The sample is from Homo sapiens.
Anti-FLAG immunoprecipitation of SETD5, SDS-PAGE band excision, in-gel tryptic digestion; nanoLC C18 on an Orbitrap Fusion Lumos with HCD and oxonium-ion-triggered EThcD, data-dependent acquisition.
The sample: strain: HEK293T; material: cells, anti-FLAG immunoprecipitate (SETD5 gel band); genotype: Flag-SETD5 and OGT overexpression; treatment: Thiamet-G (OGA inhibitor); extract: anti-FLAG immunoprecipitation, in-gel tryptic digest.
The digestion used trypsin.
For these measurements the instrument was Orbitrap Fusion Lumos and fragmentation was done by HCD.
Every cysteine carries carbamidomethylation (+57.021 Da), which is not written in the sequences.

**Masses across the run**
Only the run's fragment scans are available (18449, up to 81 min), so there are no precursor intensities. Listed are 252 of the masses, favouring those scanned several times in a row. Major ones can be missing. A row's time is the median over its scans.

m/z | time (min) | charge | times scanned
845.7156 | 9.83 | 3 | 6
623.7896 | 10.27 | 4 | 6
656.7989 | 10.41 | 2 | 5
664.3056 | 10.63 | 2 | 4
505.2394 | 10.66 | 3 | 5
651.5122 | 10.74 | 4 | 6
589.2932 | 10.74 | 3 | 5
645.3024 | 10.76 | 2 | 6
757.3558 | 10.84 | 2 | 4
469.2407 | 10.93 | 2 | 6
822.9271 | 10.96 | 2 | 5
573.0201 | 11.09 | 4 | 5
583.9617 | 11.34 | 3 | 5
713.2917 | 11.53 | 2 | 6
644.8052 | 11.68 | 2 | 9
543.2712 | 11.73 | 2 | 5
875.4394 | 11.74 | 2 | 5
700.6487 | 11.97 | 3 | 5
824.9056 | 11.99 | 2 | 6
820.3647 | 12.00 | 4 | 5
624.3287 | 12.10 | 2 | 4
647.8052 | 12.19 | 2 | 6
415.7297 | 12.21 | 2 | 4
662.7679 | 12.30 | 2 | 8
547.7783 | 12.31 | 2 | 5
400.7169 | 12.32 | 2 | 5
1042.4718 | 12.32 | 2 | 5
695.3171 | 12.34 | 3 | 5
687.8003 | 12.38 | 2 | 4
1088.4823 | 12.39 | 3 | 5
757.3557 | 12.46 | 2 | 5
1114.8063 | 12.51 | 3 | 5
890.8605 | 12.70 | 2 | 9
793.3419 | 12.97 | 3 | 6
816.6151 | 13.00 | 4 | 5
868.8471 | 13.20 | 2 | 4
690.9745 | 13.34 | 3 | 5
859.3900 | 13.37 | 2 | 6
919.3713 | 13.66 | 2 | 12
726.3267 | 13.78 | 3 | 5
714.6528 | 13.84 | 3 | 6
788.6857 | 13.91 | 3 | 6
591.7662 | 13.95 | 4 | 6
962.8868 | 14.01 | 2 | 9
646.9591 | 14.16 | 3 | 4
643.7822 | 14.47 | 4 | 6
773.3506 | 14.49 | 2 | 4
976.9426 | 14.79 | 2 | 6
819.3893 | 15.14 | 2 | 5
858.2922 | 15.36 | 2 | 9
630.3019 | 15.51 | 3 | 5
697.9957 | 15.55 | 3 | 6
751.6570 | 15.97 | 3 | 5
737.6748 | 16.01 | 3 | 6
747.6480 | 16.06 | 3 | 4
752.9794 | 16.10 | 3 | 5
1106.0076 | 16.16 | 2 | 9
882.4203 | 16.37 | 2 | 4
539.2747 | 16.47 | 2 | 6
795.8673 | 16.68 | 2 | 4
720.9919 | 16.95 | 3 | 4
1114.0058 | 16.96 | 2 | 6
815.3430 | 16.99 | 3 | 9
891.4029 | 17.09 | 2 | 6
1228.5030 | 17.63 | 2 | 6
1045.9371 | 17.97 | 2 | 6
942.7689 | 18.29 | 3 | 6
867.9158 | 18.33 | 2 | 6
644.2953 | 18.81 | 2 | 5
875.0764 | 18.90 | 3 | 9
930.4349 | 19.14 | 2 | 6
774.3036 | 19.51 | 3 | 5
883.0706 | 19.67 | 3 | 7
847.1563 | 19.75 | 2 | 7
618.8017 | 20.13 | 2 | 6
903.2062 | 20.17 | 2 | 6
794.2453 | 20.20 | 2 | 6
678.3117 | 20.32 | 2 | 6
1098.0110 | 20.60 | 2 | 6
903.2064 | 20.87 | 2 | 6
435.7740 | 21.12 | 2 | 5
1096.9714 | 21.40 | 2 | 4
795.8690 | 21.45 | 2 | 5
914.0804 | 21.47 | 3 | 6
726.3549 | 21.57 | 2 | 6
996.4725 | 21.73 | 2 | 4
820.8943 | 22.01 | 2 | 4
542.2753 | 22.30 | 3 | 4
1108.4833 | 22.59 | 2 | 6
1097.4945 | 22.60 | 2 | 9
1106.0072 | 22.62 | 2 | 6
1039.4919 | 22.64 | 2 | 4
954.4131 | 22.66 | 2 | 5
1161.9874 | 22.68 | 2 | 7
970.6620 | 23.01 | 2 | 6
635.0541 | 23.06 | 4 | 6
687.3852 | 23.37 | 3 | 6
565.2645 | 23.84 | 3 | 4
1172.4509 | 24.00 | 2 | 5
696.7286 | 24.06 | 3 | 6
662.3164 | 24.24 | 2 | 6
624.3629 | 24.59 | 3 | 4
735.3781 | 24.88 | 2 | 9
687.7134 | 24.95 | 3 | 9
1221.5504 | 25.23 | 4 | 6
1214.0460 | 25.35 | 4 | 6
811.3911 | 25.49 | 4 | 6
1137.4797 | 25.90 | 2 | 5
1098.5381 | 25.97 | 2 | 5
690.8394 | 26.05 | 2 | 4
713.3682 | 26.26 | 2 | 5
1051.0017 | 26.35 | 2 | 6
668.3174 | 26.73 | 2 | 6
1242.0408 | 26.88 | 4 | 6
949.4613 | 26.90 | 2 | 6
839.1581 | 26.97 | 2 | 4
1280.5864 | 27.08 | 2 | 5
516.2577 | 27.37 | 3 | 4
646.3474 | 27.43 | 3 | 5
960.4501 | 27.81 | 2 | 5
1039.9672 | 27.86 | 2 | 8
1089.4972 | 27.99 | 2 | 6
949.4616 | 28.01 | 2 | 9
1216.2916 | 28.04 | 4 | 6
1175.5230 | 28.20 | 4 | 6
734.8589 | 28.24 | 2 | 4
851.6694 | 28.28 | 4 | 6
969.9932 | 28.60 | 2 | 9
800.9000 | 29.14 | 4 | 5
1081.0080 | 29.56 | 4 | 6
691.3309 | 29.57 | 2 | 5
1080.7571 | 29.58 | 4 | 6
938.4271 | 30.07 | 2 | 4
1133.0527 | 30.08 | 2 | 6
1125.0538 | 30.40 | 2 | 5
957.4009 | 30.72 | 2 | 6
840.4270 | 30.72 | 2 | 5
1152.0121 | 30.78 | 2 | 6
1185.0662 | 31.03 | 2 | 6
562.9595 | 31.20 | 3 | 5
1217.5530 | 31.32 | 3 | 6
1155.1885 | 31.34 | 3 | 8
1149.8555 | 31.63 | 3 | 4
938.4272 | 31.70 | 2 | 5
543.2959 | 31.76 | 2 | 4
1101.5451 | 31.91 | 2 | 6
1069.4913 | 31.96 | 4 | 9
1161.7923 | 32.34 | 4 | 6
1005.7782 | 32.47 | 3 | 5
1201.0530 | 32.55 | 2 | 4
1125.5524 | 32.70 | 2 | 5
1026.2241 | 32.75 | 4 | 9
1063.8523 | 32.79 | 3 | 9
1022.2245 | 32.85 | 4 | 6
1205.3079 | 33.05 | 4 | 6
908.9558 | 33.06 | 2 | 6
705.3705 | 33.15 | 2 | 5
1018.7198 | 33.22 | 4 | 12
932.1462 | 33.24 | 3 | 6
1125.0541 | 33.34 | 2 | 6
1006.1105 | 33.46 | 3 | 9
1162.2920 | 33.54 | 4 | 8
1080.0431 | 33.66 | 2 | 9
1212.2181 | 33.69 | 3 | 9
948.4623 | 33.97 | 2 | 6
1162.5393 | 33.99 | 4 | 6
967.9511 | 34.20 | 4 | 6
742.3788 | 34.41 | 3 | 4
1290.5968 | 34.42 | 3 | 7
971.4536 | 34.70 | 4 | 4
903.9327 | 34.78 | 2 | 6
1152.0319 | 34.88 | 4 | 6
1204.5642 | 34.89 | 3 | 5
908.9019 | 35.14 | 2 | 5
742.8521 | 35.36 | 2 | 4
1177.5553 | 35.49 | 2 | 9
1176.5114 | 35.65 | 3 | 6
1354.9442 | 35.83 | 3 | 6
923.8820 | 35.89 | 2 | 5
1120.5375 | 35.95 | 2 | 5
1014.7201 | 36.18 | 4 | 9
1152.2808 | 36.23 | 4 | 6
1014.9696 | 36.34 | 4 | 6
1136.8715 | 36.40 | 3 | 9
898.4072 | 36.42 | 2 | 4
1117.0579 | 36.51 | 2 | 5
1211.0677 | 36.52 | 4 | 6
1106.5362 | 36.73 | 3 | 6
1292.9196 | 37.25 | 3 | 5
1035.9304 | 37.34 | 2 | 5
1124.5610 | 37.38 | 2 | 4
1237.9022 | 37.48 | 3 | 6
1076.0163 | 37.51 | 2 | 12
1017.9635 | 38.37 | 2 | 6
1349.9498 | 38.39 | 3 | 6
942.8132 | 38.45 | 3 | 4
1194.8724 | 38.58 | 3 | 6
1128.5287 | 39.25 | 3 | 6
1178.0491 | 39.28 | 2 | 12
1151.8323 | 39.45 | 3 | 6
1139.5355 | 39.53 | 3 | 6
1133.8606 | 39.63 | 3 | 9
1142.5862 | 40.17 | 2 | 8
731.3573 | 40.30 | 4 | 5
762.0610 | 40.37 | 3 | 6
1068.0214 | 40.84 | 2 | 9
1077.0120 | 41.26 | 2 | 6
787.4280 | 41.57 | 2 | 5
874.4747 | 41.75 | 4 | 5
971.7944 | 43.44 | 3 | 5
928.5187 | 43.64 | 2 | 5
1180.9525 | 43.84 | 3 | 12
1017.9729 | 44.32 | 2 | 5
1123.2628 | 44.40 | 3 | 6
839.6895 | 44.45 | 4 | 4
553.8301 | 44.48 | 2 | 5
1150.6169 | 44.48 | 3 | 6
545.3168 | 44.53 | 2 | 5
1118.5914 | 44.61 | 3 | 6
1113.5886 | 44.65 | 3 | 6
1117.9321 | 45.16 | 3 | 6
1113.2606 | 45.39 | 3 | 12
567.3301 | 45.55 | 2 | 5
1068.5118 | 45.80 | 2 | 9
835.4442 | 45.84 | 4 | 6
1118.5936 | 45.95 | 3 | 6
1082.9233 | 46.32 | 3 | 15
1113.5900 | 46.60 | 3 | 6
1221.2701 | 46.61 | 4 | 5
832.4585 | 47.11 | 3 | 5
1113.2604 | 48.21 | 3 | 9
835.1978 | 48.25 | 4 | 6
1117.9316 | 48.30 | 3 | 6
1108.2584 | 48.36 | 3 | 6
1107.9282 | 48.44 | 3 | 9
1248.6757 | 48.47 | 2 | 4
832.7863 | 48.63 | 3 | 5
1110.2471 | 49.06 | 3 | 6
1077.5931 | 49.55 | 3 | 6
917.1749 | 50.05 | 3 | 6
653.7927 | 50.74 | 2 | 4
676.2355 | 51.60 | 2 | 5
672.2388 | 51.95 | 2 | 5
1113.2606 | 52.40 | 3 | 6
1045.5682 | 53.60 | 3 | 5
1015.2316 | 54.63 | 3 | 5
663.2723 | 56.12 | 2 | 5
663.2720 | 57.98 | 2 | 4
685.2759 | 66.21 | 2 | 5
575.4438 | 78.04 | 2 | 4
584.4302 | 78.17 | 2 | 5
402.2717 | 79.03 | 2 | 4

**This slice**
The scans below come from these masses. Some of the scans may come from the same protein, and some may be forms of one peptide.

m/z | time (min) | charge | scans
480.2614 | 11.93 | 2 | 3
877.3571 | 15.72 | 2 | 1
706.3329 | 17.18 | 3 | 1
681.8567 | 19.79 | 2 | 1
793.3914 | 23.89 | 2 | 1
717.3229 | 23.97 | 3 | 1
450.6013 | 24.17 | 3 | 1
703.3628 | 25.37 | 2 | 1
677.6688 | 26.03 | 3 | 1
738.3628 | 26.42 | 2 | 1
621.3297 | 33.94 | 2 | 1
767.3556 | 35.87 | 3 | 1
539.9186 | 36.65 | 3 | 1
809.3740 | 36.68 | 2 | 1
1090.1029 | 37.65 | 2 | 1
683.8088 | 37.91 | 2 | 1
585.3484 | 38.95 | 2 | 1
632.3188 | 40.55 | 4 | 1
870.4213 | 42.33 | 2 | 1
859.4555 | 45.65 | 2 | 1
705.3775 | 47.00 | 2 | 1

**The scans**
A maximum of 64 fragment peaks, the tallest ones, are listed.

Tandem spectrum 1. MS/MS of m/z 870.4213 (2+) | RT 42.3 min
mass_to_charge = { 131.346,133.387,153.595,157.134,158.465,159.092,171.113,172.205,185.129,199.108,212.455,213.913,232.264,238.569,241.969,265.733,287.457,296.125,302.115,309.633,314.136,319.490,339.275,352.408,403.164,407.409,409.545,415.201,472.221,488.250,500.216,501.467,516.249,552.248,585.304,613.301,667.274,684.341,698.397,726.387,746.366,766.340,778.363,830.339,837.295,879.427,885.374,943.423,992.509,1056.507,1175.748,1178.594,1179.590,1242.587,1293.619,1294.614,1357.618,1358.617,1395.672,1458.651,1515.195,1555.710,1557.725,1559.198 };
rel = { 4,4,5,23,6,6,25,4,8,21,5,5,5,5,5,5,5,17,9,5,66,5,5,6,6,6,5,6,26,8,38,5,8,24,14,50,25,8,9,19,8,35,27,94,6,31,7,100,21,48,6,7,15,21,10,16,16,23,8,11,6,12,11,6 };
Interpretation: ALPTDWLIYDEM[+15.9949]TR (firm)
Peak assignments: 157.134 = a2, 159.092 = imm(W), 171.113 = int(PT-CO), 185.129 = b2, 199.108 = int(PT), 296.125 = int(PTD-H2O), 302.115 = int(DW), 314.136 = int(PTD), 403.164 = int(TDW), 415.201 = int(DWL), 472.221 = y7^2, 488.250 = y4-CH4SO, 500.216 = int(PTDW), 516.249 = int(TDWL), 552.248 = y4, 613.301 = int(PTDWL), 667.274 = y5, 684.341 = b6, 726.387 = int(PTDWLI), 746.366 = y12-CH4SO^2, 766.340 = y6-CH4SO, 778.363 = y12^2, 830.339 = y6, 879.427 = y7-CH4SO, 943.423 = y7, 992.509 = y8-CH4SO, 1056.507 = y8, 1178.594 = y9-CH4SO, 1242.587 = y9, 1293.619 = y10-CH4SO, 1357.618 = y10, 1358.617 = y10+i, 1458.651 = y11, 1555.710 = y12

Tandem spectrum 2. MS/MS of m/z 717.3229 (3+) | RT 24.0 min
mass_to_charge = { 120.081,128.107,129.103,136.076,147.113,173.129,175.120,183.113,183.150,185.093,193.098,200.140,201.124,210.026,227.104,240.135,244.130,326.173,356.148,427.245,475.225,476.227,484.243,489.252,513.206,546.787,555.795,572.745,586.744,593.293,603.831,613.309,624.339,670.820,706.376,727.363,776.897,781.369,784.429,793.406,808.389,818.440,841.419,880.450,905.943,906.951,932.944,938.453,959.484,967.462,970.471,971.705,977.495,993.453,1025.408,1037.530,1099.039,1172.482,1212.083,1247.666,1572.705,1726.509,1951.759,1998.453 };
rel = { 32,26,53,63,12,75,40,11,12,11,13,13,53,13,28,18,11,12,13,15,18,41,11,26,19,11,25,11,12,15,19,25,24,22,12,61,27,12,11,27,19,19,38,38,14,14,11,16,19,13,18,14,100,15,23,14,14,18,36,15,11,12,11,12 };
Interpretation: YGDQREM[+15.9949]EFPSSLTSTER with an M+1 precursor (good)
Peak assignments: 120.081 = imm(F), 136.076 = imm(Y), 175.120 = y1, 193.098 = a2, 489.252 = y9^2, 513.206 = b8^2, 586.744 = b9^2, 593.293 = y5, 706.376 = y6, 793.406 = y7, 880.450 = y8, 959.484 = y9-H2O, 977.495 = y9, 993.453 = y17^2, 1025.408 = b8, 1172.482 = b9

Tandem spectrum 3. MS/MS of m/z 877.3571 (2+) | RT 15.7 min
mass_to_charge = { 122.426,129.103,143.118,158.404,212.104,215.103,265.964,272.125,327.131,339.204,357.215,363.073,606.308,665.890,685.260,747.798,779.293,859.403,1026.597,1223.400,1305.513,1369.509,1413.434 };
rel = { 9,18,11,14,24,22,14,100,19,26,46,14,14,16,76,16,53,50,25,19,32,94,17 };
Interpretation: VDGIPNDSSDSEM[+15.9949]EDK (tentative)
Peak assignments: 129.103 = y1-H2O, 212.104 = int(PN), 215.103 = b2, 272.125 = b3, 327.131 = int(PND), 685.260 = y12^2, 1305.513 = y12-CH4SO, 1369.509 = y12

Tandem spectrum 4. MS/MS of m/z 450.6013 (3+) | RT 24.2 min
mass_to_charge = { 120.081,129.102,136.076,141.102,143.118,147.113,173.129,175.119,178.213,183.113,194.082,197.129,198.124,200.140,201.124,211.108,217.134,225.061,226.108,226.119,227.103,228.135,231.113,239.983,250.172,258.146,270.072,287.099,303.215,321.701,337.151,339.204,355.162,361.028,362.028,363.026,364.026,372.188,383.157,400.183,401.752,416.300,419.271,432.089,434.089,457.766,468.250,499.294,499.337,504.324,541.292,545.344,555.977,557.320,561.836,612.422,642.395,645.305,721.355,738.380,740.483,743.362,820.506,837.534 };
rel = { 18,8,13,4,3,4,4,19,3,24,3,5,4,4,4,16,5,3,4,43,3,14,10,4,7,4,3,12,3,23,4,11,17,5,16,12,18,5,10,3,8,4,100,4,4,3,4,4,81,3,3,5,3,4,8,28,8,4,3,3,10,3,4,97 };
Interpretation: LNN[+0.9840]GIPQIPVKR (firm)
Peak assignments: 175.119 = y1, 197.129 = int(PV), 198.124 = int(PQ-CO), 200.140 = a2, 211.108 = b2-NH3, 226.119 = int(PQ), 228.135 = b2, 250.172 = y4^2, 287.099 = int(NN[+0.9840]G), 303.215 = y2, 339.204 = int(IPQ), 372.188 = a4, 383.157 = b4-NH3, 400.183 = b4, 419.271 = y7^2, 499.337 = y4, 504.324 = y9^2, 561.836 = y10^2, 612.422 = y5, 721.355 = b7-NH3, 738.380 = b7, 740.483 = y6, 820.506 = y7-NH3, 837.534 = y7

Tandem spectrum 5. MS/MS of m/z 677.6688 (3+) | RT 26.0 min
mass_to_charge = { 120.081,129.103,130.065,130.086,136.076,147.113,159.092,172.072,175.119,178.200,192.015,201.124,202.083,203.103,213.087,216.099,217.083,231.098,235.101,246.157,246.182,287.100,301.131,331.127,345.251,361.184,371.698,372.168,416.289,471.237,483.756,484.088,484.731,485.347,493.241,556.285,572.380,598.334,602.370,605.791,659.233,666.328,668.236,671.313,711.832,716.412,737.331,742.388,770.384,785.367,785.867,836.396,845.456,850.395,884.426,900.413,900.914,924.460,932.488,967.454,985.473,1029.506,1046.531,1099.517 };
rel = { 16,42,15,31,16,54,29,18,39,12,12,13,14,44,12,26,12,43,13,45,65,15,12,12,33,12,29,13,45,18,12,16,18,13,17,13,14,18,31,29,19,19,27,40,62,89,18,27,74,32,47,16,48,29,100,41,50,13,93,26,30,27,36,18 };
Interpretation: GGGDIRDVNTNSENWAVVK (firm)
Peak assignments: 129.103 = y1-H2O, 130.086 = y1-NH3, 147.113 = y1, 159.092 = imm(W), 172.072 = b3, 202.083 = int(NS), 216.099 = int(NT), 217.083 = int(SE), 246.182 = y2, 287.100 = b4, 301.131 = int(NW), 331.127 = int(NSE), 345.251 = y3, 372.168 = int(NWA), 416.289 = y4, 471.237 = int(NWAV), 484.731 = b10-NH3^2, 493.241 = b10^2, 556.285 = b6, 602.370 = y5, 671.313 = b7, 716.412 = y6, 742.388 = a8, 770.384 = b8, 845.456 = y7, 884.426 = b9, 932.488 = y8, 967.454 = b10-H2O, 985.473 = b10, 1029.506 = y9-NH3, 1046.531 = y9, 1099.517 = b11

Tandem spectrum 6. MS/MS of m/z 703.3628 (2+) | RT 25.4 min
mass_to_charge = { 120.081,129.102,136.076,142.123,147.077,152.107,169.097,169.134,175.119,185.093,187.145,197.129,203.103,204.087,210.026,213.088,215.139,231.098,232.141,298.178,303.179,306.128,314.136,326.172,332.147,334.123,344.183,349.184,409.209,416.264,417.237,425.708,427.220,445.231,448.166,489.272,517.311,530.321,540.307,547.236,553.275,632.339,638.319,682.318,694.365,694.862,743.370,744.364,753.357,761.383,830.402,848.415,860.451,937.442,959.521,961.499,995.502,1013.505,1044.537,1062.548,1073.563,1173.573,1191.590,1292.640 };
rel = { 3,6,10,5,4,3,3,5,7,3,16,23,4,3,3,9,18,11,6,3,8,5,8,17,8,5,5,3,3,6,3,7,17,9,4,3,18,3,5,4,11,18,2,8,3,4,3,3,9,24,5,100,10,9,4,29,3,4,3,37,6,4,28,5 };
Interpretation: LTETLSEDTLAGR (firm)
Peak assignments: 175.119 = y1, 187.145 = a2, 197.129 = b2-H2O, 203.103 = int(TE-CO), 213.088 = int(TE-H2O), 215.139 = b2, 231.098 = int(TE), 232.141 = y2, 303.179 = y3, 314.136 = int(TET-H2O), 326.172 = b3-H2O, 332.147 = int(TET), 344.183 = b3, 416.264 = y4, 417.237 = a4, 427.220 = b4-H2O, 445.231 = b4, 517.311 = y5, 540.307 = b5-H2O, 632.339 = y6, 694.365 = prec-H2O^2, 694.862 = prec-H2O^2+i, 743.370 = y7-H2O, 761.383 = y7, 830.402 = y8-H2O, 848.415 = y8, 961.499 = y9, 1044.537 = y10-H2O, 1062.548 = y10, 1173.573 = y11-H2O, 1191.590 = y11, 1292.640 = y12

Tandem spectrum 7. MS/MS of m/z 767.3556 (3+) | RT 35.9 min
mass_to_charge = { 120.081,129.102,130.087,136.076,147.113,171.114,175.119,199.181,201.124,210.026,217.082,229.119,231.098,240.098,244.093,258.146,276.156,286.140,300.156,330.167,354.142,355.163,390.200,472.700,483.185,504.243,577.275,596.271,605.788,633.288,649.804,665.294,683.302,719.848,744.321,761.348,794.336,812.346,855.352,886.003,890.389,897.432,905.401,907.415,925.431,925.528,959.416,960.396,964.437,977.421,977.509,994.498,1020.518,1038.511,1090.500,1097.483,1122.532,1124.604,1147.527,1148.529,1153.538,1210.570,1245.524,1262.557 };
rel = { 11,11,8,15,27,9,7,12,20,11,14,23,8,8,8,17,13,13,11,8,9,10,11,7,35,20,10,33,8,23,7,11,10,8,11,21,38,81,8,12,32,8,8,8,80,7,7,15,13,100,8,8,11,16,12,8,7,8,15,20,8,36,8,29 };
Interpretation: SEHEISEIIDGLSEQENNEK (firm)
Peak assignments: 129.102 = y1-H2O, 130.087 = y1-NH3, 147.113 = y1, 171.114 = int(GL), 201.124 = int(IS), 217.082 = b2, 229.119 = int(ID), 244.093 = int(EN), 258.146 = y2-H2O, 276.156 = y2, 286.140 = int(IDG), 330.167 = int(EIS), 354.142 = b3, 390.200 = y3, 483.185 = b4, 504.243 = y4, 577.275 = b10^2, 596.271 = b5, 605.788 = b11^2, 633.288 = y5, 665.294 = b6-H2O, 683.302 = b6, 744.321 = y6-NH3, 761.348 = y6, 794.336 = b7-H2O, 812.346 = b7, 890.389 = y7, 897.432 = a8, 907.415 = b8-H2O, 925.431 = b8, 959.416 = y8-H2O, 960.396 = y8-NH3, 977.421 = y8, 1038.511 = b9, 1090.500 = y9, 1147.527 = y10, 1148.529 = y10+i, 1153.538 = b10, 1210.570 = b11, 1245.524 = y11-NH3, 1262.557 = y11

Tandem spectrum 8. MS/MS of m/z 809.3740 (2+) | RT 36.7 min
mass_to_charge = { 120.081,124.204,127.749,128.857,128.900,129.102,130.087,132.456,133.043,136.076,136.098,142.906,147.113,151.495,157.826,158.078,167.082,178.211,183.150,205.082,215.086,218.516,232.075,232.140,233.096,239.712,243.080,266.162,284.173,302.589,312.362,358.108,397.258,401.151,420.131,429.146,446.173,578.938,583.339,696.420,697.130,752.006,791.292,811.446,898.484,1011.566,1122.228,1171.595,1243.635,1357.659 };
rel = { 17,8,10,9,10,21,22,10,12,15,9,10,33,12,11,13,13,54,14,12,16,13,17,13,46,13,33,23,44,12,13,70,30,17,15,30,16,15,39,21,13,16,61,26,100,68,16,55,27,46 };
Interpretation: EMDACLSDIWLHK (firm)
Peak assignments: 129.102 = y1-H2O, 130.087 = y1-NH3, 133.043 = imm(C(cam)), 147.113 = y1, 232.075 = int(AC), 233.096 = a2, 243.080 = b2-H2O, 266.162 = y2-H2O, 284.173 = y2, 358.108 = b3-H2O, 397.258 = y3, 429.146 = b4-H2O, 583.339 = y4, 696.420 = y5, 811.446 = y6, 898.484 = y7, 1011.566 = y8, 1171.595 = y9, 1357.659 = y11

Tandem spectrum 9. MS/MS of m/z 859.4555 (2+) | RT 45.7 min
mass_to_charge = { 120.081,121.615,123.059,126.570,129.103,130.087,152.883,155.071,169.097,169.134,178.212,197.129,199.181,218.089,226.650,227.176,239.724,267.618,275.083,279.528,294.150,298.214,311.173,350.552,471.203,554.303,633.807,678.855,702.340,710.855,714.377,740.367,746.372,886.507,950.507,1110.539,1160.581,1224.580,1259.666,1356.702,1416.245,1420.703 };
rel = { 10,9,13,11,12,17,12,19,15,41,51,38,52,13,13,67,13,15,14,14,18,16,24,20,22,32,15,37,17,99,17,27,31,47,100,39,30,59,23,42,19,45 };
Interpretation: LLAPVNCPIADFLM[+15.9949]K (firm)
Peak assignments: 120.081 = imm(F), 129.103 = y1-H2O, 130.087 = y1-NH3, 169.097 = int(AP), 169.134 = int(PV-CO), 197.129 = int(PV), 199.181 = a2, 227.176 = b2, 275.083 = int(NC), 294.150 = y2, 298.214 = b3, 311.173 = int(PVN), 471.203 = int(PVNC), 554.303 = y4, 678.855 = y12-CH4SO^2, 702.340 = y12-NH3^2, 710.855 = y12^2, 714.377 = y13-CH4SO^2, 740.367 = y6, 746.372 = y13^2, 886.507 = y8-CH4SO, 950.507 = y8, 1110.539 = y9, 1160.581 = y10-CH4SO, 1224.580 = y10, 1356.702 = y12-CH4SO, 1420.703 = y12

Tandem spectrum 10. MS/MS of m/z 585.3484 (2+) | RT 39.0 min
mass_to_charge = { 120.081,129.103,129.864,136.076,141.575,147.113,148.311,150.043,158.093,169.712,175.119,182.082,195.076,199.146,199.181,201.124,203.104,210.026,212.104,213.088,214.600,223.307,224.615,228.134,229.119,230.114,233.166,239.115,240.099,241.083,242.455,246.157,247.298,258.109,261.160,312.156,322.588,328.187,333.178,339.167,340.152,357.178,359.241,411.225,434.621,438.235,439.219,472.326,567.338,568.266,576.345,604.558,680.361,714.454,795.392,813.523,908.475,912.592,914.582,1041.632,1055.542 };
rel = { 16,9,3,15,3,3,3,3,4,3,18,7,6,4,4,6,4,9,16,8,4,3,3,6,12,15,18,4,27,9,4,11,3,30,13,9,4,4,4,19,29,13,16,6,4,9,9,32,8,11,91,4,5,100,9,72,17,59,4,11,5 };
Interpretation: QEVVELLLAR (firm)
Peak assignments: 158.093 = y1-NH3, 175.119 = y1, 199.146 = int(VV), 201.124 = int(EV-CO), 229.119 = int(EV), 230.114 = a2, 240.099 = b2-H2O, 241.083 = b2-NH3, 246.157 = y2, 258.109 = b2, 328.187 = int(EVV), 339.167 = b3-H2O, 340.152 = b3-NH3, 357.178 = b3, 359.241 = y3, 438.235 = b4-H2O, 439.219 = b4-NH3, 472.326 = y4, 568.266 = b5-NH3, 576.345 = prec-H2O^2, 680.361 = b6-H2O, 714.454 = y6, 813.523 = y7, 912.592 = y8, 1041.632 = y9
Further peaks fit a co-eluting peptide: LFLYDIAEGK/2 at m/z 584.82, with 147.113 = y1, 261.160 = b2, 333.178 = y3, 795.392 = y7, 908.475 = y8, 1055.542 = y9

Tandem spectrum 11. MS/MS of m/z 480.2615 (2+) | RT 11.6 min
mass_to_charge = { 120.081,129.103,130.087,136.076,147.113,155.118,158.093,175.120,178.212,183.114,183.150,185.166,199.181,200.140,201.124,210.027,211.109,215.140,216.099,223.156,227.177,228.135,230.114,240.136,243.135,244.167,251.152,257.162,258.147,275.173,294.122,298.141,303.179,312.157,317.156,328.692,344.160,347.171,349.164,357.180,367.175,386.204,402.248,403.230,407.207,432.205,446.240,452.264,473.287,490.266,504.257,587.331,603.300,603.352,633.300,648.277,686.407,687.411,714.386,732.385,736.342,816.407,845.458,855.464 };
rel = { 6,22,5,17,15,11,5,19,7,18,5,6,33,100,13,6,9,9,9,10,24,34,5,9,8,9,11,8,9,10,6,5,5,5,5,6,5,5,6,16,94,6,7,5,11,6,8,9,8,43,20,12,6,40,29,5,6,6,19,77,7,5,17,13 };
Interpretation: NLEISQQK (firm)
Peak assignments: 129.103 = y1-H2O, 130.087 = y1-NH3, 147.113 = y1, 183.114 = int(IS-H2O), 200.140 = a2, 201.124 = int(IS), 211.109 = b2-NH3, 215.140 = int(LE-CO), 216.099 = int(SQ), 228.135 = b2, 243.135 = int(LE), 257.162 = y2-H2O, 258.147 = y2-NH3, 275.173 = y2, 344.160 = int(SQQ), 357.180 = b3, 386.204 = y3-NH3, 403.230 = y3, 490.266 = y4, 603.352 = y5, 714.386 = y6-H2O, 732.385 = y6

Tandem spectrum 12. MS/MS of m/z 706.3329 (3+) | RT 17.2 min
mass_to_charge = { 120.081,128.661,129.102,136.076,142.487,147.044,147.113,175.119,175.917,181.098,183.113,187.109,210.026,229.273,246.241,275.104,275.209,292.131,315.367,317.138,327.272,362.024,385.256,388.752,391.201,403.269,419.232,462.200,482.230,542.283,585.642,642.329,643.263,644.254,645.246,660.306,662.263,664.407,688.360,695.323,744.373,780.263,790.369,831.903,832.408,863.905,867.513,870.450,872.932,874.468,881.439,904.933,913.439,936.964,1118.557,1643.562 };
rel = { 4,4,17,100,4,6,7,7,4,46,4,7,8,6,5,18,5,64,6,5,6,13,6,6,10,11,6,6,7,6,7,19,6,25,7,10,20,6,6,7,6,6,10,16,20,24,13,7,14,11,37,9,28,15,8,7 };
Interpretation: YQVFM[+15.9949]LHSNM[+15.9949]QTSDQKK (good)
Peak assignments: 120.081 = imm(F), 129.102 = y1-H2O, 136.076 = imm(Y), 147.113 = y1, 275.104 = b2-NH3, 275.209 = y2, 292.131 = b2, 385.256 = y3-H2O, 391.201 = b3, 403.269 = y3, 482.230 = y8-H2O^2, 660.306 = y11^2, 688.360 = y6-H2O, 790.369 = y13^2, 831.903 = y14-CH4SO^2, 832.408 = y14-CH4SO^2+i, 863.905 = y14^2, 881.439 = y15-CH4SO^2, 904.933 = y15-NH3^2, 913.439 = y15^2, 1118.557 = y10-CH4SO

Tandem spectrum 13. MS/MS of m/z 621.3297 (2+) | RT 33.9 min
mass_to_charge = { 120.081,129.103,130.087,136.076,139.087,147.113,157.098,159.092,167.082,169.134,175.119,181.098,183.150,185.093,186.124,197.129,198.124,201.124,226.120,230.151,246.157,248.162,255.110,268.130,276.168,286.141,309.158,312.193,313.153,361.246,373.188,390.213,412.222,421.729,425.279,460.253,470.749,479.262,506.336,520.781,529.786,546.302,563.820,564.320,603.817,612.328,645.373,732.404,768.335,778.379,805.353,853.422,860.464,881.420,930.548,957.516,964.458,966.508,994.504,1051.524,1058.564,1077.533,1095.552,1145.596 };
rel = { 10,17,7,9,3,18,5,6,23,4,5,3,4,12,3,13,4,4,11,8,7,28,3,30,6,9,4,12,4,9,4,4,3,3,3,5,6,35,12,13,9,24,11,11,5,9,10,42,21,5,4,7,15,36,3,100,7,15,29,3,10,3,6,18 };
Interpretation: DRFSDFLLTK (firm)
Peak assignments: 120.081 = imm(F), 129.103 = y1-H2O, 130.087 = y1-NH3, 147.113 = y1, 230.151 = y2-H2O, 248.162 = y2, 255.110 = b2-NH3, 361.246 = y3, 563.820 = y9^2, 564.320 = y9^2+i, 612.328 = prec-H2O^2, 768.335 = b6, 853.422 = a7, 881.420 = b7, 966.508 = a8, 994.504 = b8, 1077.533 = b9-H2O, 1095.552 = b9

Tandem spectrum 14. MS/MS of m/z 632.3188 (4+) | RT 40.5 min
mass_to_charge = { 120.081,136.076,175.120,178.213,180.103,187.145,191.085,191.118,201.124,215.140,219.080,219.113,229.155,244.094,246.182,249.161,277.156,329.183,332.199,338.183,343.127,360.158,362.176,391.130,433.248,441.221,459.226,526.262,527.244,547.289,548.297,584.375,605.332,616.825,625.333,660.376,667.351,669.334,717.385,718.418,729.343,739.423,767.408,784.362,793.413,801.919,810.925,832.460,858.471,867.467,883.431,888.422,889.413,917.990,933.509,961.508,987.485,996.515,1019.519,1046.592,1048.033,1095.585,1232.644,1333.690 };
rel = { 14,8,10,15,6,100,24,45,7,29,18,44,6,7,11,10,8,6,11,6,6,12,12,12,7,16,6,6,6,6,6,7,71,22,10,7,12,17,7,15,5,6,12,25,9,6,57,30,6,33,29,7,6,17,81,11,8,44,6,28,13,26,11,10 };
Interpretation: TLM[+15.9949]AGDSTLSTVTHVIVDEVHER (firm)
Peak assignments: 175.120 = y1, 187.145 = a2, 191.085 = int(M[+15.9949]A-CO), 201.124 = int(LS), 215.140 = b2, 219.080 = int(M[+15.9949]A), 244.094 = int(AGD), 338.183 = int(VTH), 362.176 = b3, 391.130 = int(M[+15.9949]AGD), 441.221 = y3, 548.297 = y9^2, 616.825 = y10^2, 667.351 = y11^2, 669.334 = y5, 729.343 = b8-CH4SO, 767.408 = y13^2, 784.362 = y6, 801.919 = y14-H2O^2, 810.925 = y14^2, 867.467 = y15^2, 883.431 = y7, 888.422 = b9-H2O, 917.990 = y16^2, 961.508 = y17^2, 996.515 = y8, 1095.585 = y9, 1232.644 = y10, 1333.690 = y11

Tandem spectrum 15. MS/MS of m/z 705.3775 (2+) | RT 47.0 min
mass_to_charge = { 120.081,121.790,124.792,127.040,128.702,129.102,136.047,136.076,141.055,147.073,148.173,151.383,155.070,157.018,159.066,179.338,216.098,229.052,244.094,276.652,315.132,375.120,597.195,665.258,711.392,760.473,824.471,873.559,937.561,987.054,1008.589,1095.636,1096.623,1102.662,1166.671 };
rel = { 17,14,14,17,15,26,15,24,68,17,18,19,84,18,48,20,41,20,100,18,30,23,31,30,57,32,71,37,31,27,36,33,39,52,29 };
Interpretation: NEASALLYLLM[+15.9949]R (firm)
Peak assignments: 136.076 = imm(Y), 216.098 = a2, 244.094 = b2, 315.132 = b3, 711.392 = y5, 760.473 = y6-CH4SO, 824.471 = y6, 873.559 = y7-CH4SO, 937.561 = y7, 1008.589 = y8, 1095.636 = y9, 1102.662 = y10-CH4SO, 1166.671 = y10

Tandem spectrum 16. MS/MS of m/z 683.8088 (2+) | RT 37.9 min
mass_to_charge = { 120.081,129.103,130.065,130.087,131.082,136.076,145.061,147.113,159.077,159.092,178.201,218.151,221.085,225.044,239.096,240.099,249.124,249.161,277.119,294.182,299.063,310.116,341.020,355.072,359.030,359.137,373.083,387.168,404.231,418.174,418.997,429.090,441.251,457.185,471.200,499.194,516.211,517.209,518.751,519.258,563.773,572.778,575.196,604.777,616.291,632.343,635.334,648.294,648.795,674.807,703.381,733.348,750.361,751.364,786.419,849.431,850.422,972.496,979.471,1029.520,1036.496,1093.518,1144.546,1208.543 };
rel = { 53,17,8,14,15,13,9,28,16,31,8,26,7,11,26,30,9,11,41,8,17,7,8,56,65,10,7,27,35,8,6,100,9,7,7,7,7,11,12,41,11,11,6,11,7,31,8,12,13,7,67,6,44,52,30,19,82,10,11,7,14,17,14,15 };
Interpretation: ASN[+0.9840]GWM[+15.9949]ALDWAK (firm)
Peak assignments: 129.103 = y1-H2O, 130.087 = y1-NH3, 131.082 = a2, 147.113 = y1, 159.077 = b2, 159.092 = imm(W), 218.151 = y2, 359.137 = int(N[+0.9840]GW), 404.231 = y3, 499.194 = b5-H2O, 517.209 = b5, 518.751 = y8^2, 519.258 = y4, 572.778 = y10-CH4SO^2, 604.777 = y10^2, 616.291 = y11-CH4SO^2, 632.343 = y5, 648.294 = y11^2, 648.795 = y11^2+i, 674.807 = prec-H2O^2, 703.381 = y6, 786.419 = y7-CH4SO, 850.422 = y7, 972.496 = y8-CH4SO, 1029.520 = y9-CH4SO, 1036.496 = y8, 1093.518 = y9, 1144.546 = y10-CH4SO, 1208.543 = y10

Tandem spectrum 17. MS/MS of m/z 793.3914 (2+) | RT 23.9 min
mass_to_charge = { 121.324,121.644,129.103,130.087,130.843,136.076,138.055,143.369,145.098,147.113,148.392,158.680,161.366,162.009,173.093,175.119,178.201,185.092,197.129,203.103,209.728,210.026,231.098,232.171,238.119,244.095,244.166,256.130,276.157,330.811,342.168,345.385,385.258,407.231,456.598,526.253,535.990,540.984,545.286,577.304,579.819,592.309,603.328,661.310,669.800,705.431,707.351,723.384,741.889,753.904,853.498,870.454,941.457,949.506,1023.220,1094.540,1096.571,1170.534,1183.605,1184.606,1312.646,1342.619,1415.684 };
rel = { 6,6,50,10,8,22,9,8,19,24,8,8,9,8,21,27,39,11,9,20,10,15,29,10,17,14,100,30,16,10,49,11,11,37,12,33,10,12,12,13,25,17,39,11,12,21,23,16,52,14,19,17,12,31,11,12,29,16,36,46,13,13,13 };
Interpretation: ATTESFEDGLKYPK (firm)
Peak assignments: 129.103 = y1-H2O, 130.087 = y1-NH3, 136.076 = imm(Y), 145.098 = a2, 147.113 = y1, 173.093 = b2, 244.166 = y2, 256.130 = b3-H2O, 407.231 = y3, 592.309 = y10^2, 705.431 = y6, 707.351 = y12^2, 949.506 = y8, 1096.571 = y9, 1183.605 = y10, 1184.606 = y10+i, 1312.646 = y11, 1342.619 = b12

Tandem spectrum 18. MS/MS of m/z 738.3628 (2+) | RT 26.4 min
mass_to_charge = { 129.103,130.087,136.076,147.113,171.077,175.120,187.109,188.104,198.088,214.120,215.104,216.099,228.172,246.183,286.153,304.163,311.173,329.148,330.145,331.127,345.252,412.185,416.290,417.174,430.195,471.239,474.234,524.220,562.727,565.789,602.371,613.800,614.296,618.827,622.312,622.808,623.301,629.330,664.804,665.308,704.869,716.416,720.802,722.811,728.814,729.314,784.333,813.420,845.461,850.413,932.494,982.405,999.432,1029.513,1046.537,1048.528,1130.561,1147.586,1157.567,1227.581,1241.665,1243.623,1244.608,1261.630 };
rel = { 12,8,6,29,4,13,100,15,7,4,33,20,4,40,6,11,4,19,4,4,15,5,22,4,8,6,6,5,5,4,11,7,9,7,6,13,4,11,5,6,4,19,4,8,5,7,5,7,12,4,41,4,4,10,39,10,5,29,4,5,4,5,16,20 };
Relative to scan 5, this peptide measures about 555.27 Da lighter. Shared peaks include scan 5's y2, y3, y4, y5, y6, y7, y8 and y9. Moved by the same mass: scan 5's b8 to 215.104 (b2 here), b9 to 329.148 (b3 here), b10 to 430.195 (b4 here).
Interpretation: DVNTNSENWAVVK (firm)
Peak assignments: 129.103 = y1-H2O, 130.087 = y1-NH3, 147.113 = y1, 187.109 = a2, 188.104 = int(NT-CO), 198.088 = int(NT-H2O), 214.120 = int(VN), 215.104 = b2, 216.099 = int(NT), 228.172 = y2-H2O, 246.183 = y2, 329.148 = b3, 330.145 = int(NTN), 331.127 = int(NSE), 345.252 = y3, 412.185 = b4-H2O, 416.290 = y4, 417.174 = int(NTNS), 430.195 = b4, 471.239 = int(NWAV), 565.789 = y10-NH3^2, 602.371 = y5, 622.312 = y11-H2O^2, 622.808 = y11-NH3^2, 716.416 = y6, 845.461 = y7, 932.494 = y8, 1029.513 = y9-NH3, 1046.537 = y9, 1130.561 = y10-NH3, 1147.586 = y10, 1243.623 = y11-H2O, 1244.608 = y11-NH3, 1261.630 = y11

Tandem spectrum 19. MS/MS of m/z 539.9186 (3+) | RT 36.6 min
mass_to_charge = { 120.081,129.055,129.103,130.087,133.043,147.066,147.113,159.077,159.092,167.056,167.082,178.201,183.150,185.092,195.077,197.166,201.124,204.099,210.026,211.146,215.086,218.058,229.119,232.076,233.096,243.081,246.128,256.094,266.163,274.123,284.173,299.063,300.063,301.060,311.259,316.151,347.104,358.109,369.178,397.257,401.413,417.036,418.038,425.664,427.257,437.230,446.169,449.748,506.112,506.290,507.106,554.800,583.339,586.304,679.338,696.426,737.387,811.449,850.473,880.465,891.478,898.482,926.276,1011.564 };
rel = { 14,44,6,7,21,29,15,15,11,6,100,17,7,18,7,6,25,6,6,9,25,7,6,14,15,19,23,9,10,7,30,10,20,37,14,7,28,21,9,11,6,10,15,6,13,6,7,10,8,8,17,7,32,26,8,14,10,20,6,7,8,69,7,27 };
The same neutral mass as scan 8, at another charge and at about the same time. The peaks in common include scan 8's y1, y2, y3, y4, y5, y6, y7 and y8.
Interpretation: EMDACLSDIWLHK (firm)
Peak assignments: 129.103 = y1-H2O, 130.087 = y1-NH3, 133.043 = imm(C(cam)), 147.113 = y1, 159.092 = imm(W), 233.096 = a2, 243.081 = b2-H2O, 266.163 = y2-H2O, 284.173 = y2, 316.151 = int(LSD), 347.104 = int(DAC), 358.109 = b3-H2O, 397.257 = y3, 437.230 = int(WLH), 449.748 = y7^2, 506.290 = y8^2, 583.339 = y4, 586.304 = y9^2, 679.338 = y11^2, 696.426 = y5, 811.449 = y6, 880.465 = y7-H2O, 898.482 = y7, 1011.564 = y8

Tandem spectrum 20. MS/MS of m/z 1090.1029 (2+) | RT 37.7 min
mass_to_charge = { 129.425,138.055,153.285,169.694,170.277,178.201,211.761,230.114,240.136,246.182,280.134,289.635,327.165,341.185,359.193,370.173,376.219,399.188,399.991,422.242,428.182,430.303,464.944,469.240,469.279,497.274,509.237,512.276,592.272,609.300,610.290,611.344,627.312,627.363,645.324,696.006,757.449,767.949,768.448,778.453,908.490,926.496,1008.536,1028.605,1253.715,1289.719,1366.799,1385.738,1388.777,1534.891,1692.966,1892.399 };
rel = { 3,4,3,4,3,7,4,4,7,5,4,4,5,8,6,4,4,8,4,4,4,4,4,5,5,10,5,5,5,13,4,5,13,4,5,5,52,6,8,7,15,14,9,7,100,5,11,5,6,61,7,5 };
Interpretation: GSITQGTPALPQTGIPTEALVK (good)
Peak assignments: 230.114 = int(TQ), 240.136 = b3-H2O, 246.182 = y2, 327.165 = int(PQT), 341.185 = b4-H2O, 359.193 = b4, 399.188 = int(PTEA), 430.303 = y4, 469.240 = b5-H2O, 497.274 = int(PQTGI), 512.276 = int(PTEAL), 611.344 = int(PTEALV), 627.312 = b7-H2O, 627.363 = y12^2, 645.324 = b7, 757.449 = y7, 767.949 = y15^2, 768.448 = y15^2+i, 908.490 = b10-H2O, 926.496 = b10, 1028.605 = y10, 1253.715 = y12, 1366.799 = y13, 1534.891 = y15, 1692.966 = y17

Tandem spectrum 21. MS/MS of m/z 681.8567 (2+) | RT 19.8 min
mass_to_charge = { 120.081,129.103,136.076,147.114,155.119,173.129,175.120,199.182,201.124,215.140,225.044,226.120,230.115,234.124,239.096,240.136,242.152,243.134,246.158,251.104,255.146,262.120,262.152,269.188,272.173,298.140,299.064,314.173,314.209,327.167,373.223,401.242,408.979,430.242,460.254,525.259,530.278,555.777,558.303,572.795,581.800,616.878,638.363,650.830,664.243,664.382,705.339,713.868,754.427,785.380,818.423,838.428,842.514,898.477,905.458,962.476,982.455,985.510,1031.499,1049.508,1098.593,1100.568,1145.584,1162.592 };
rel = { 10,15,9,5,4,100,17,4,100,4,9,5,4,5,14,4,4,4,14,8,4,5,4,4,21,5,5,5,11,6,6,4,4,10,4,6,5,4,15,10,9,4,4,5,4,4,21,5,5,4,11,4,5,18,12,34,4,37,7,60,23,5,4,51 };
Interpretation: TVLSGSIM[+15.9949]QGTPR (firm)
Peak assignments: 173.129 = a2, 175.120 = y1, 201.124 = b2, 255.146 = y2-NH3, 272.173 = y2, 314.209 = b3, 373.223 = y3, 401.242 = b4, 430.242 = y4, 525.259 = y10^2, 558.303 = y5, 572.795 = y11-H2O^2, 581.800 = y11^2, 705.339 = y6, 754.427 = y7-CH4SO, 818.423 = y7, 898.477 = y9-CH4SO, 905.458 = y8, 962.476 = y9, 985.510 = y10-CH4SO, 1031.499 = y10-H2O, 1049.508 = y10, 1098.593 = y11-CH4SO, 1162.592 = y11

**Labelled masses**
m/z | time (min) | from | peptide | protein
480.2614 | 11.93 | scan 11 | NLEISQQK | YTHDC2
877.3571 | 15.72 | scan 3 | VDGIPNDSSDSEM[+15.9949]EDK (uncertain) | YTHDC2, if the peptide is right
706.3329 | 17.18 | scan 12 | YQVFM[+15.9949]LHSNM[+15.9949]QTSDQKK | YTHDC2
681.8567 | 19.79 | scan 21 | TVLSGSIM[+15.9949]QGTPR | NCOR1
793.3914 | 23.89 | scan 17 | ATTESFEDGLKYPK | NCOR1
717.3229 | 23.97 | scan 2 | YGDQREM[+15.9949]EFPSSLTSTER with an M+1 precursor | YTHDC2
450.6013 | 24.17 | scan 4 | LNN[+0.9840]GIPQIPVKR | YTHDC2
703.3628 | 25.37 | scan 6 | LTETLSEDTLAGR | HELZ
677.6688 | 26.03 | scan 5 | GGGDIRDVNTNSENWAVVK | YTHDC2
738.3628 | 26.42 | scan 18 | DVNTNSENWAVVK | YTHDC2
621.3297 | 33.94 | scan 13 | DRFSDFLLTK | YTHDC2
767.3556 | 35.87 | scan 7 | SEHEISEIIDGLSEQENNEK | NCOR1
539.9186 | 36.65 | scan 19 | EMDACLSDIWLHK | YTHDC2
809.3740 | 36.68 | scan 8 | EMDACLSDIWLHK | YTHDC2
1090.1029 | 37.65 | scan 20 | GSITQGTPALPQTGIPTEALVK | NCOR1
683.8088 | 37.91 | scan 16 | ASN[+0.9840]GWM[+15.9949]ALDWAK | YTHDC2
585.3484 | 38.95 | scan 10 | QEVVELLLAR | ANKRD17
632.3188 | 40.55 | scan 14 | TLM[+15.9949]AGDSTLSTVTHVIVDEVHER | YTHDC2
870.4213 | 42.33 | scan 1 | ALPTDWLIYDEM[+15.9949]TR | YTHDC2
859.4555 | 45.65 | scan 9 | LLAPVNCPIADFLM[+15.9949]K | YTHDC2
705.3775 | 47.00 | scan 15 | NEASALLYLLM[+15.9949]R | DOCK11

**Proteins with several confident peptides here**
- Scans 1, 2, 4, 5, 8, 9, 11, 12, 13, 14, 16, 18 and 19: 12 peptides of 3'-5' RNA helicase YTHDC2 (YTHDC2, Q9H6S0). These scans cover residues 58-75, 170-181, 299-331, 468-480, 537-548, 656-672, 782-796, 954-972, 1029-1042 and 1300-1307 of its 1430 residues. Scan 3 may belong here too.
- Scans 7, 17, 20 and 21: 4 peptides of Nuclear receptor corepressor 1 (NCOR1, O75376). These scans cover residues 376-395, 1163-1184 and 1290-1316 of its 2440 residues.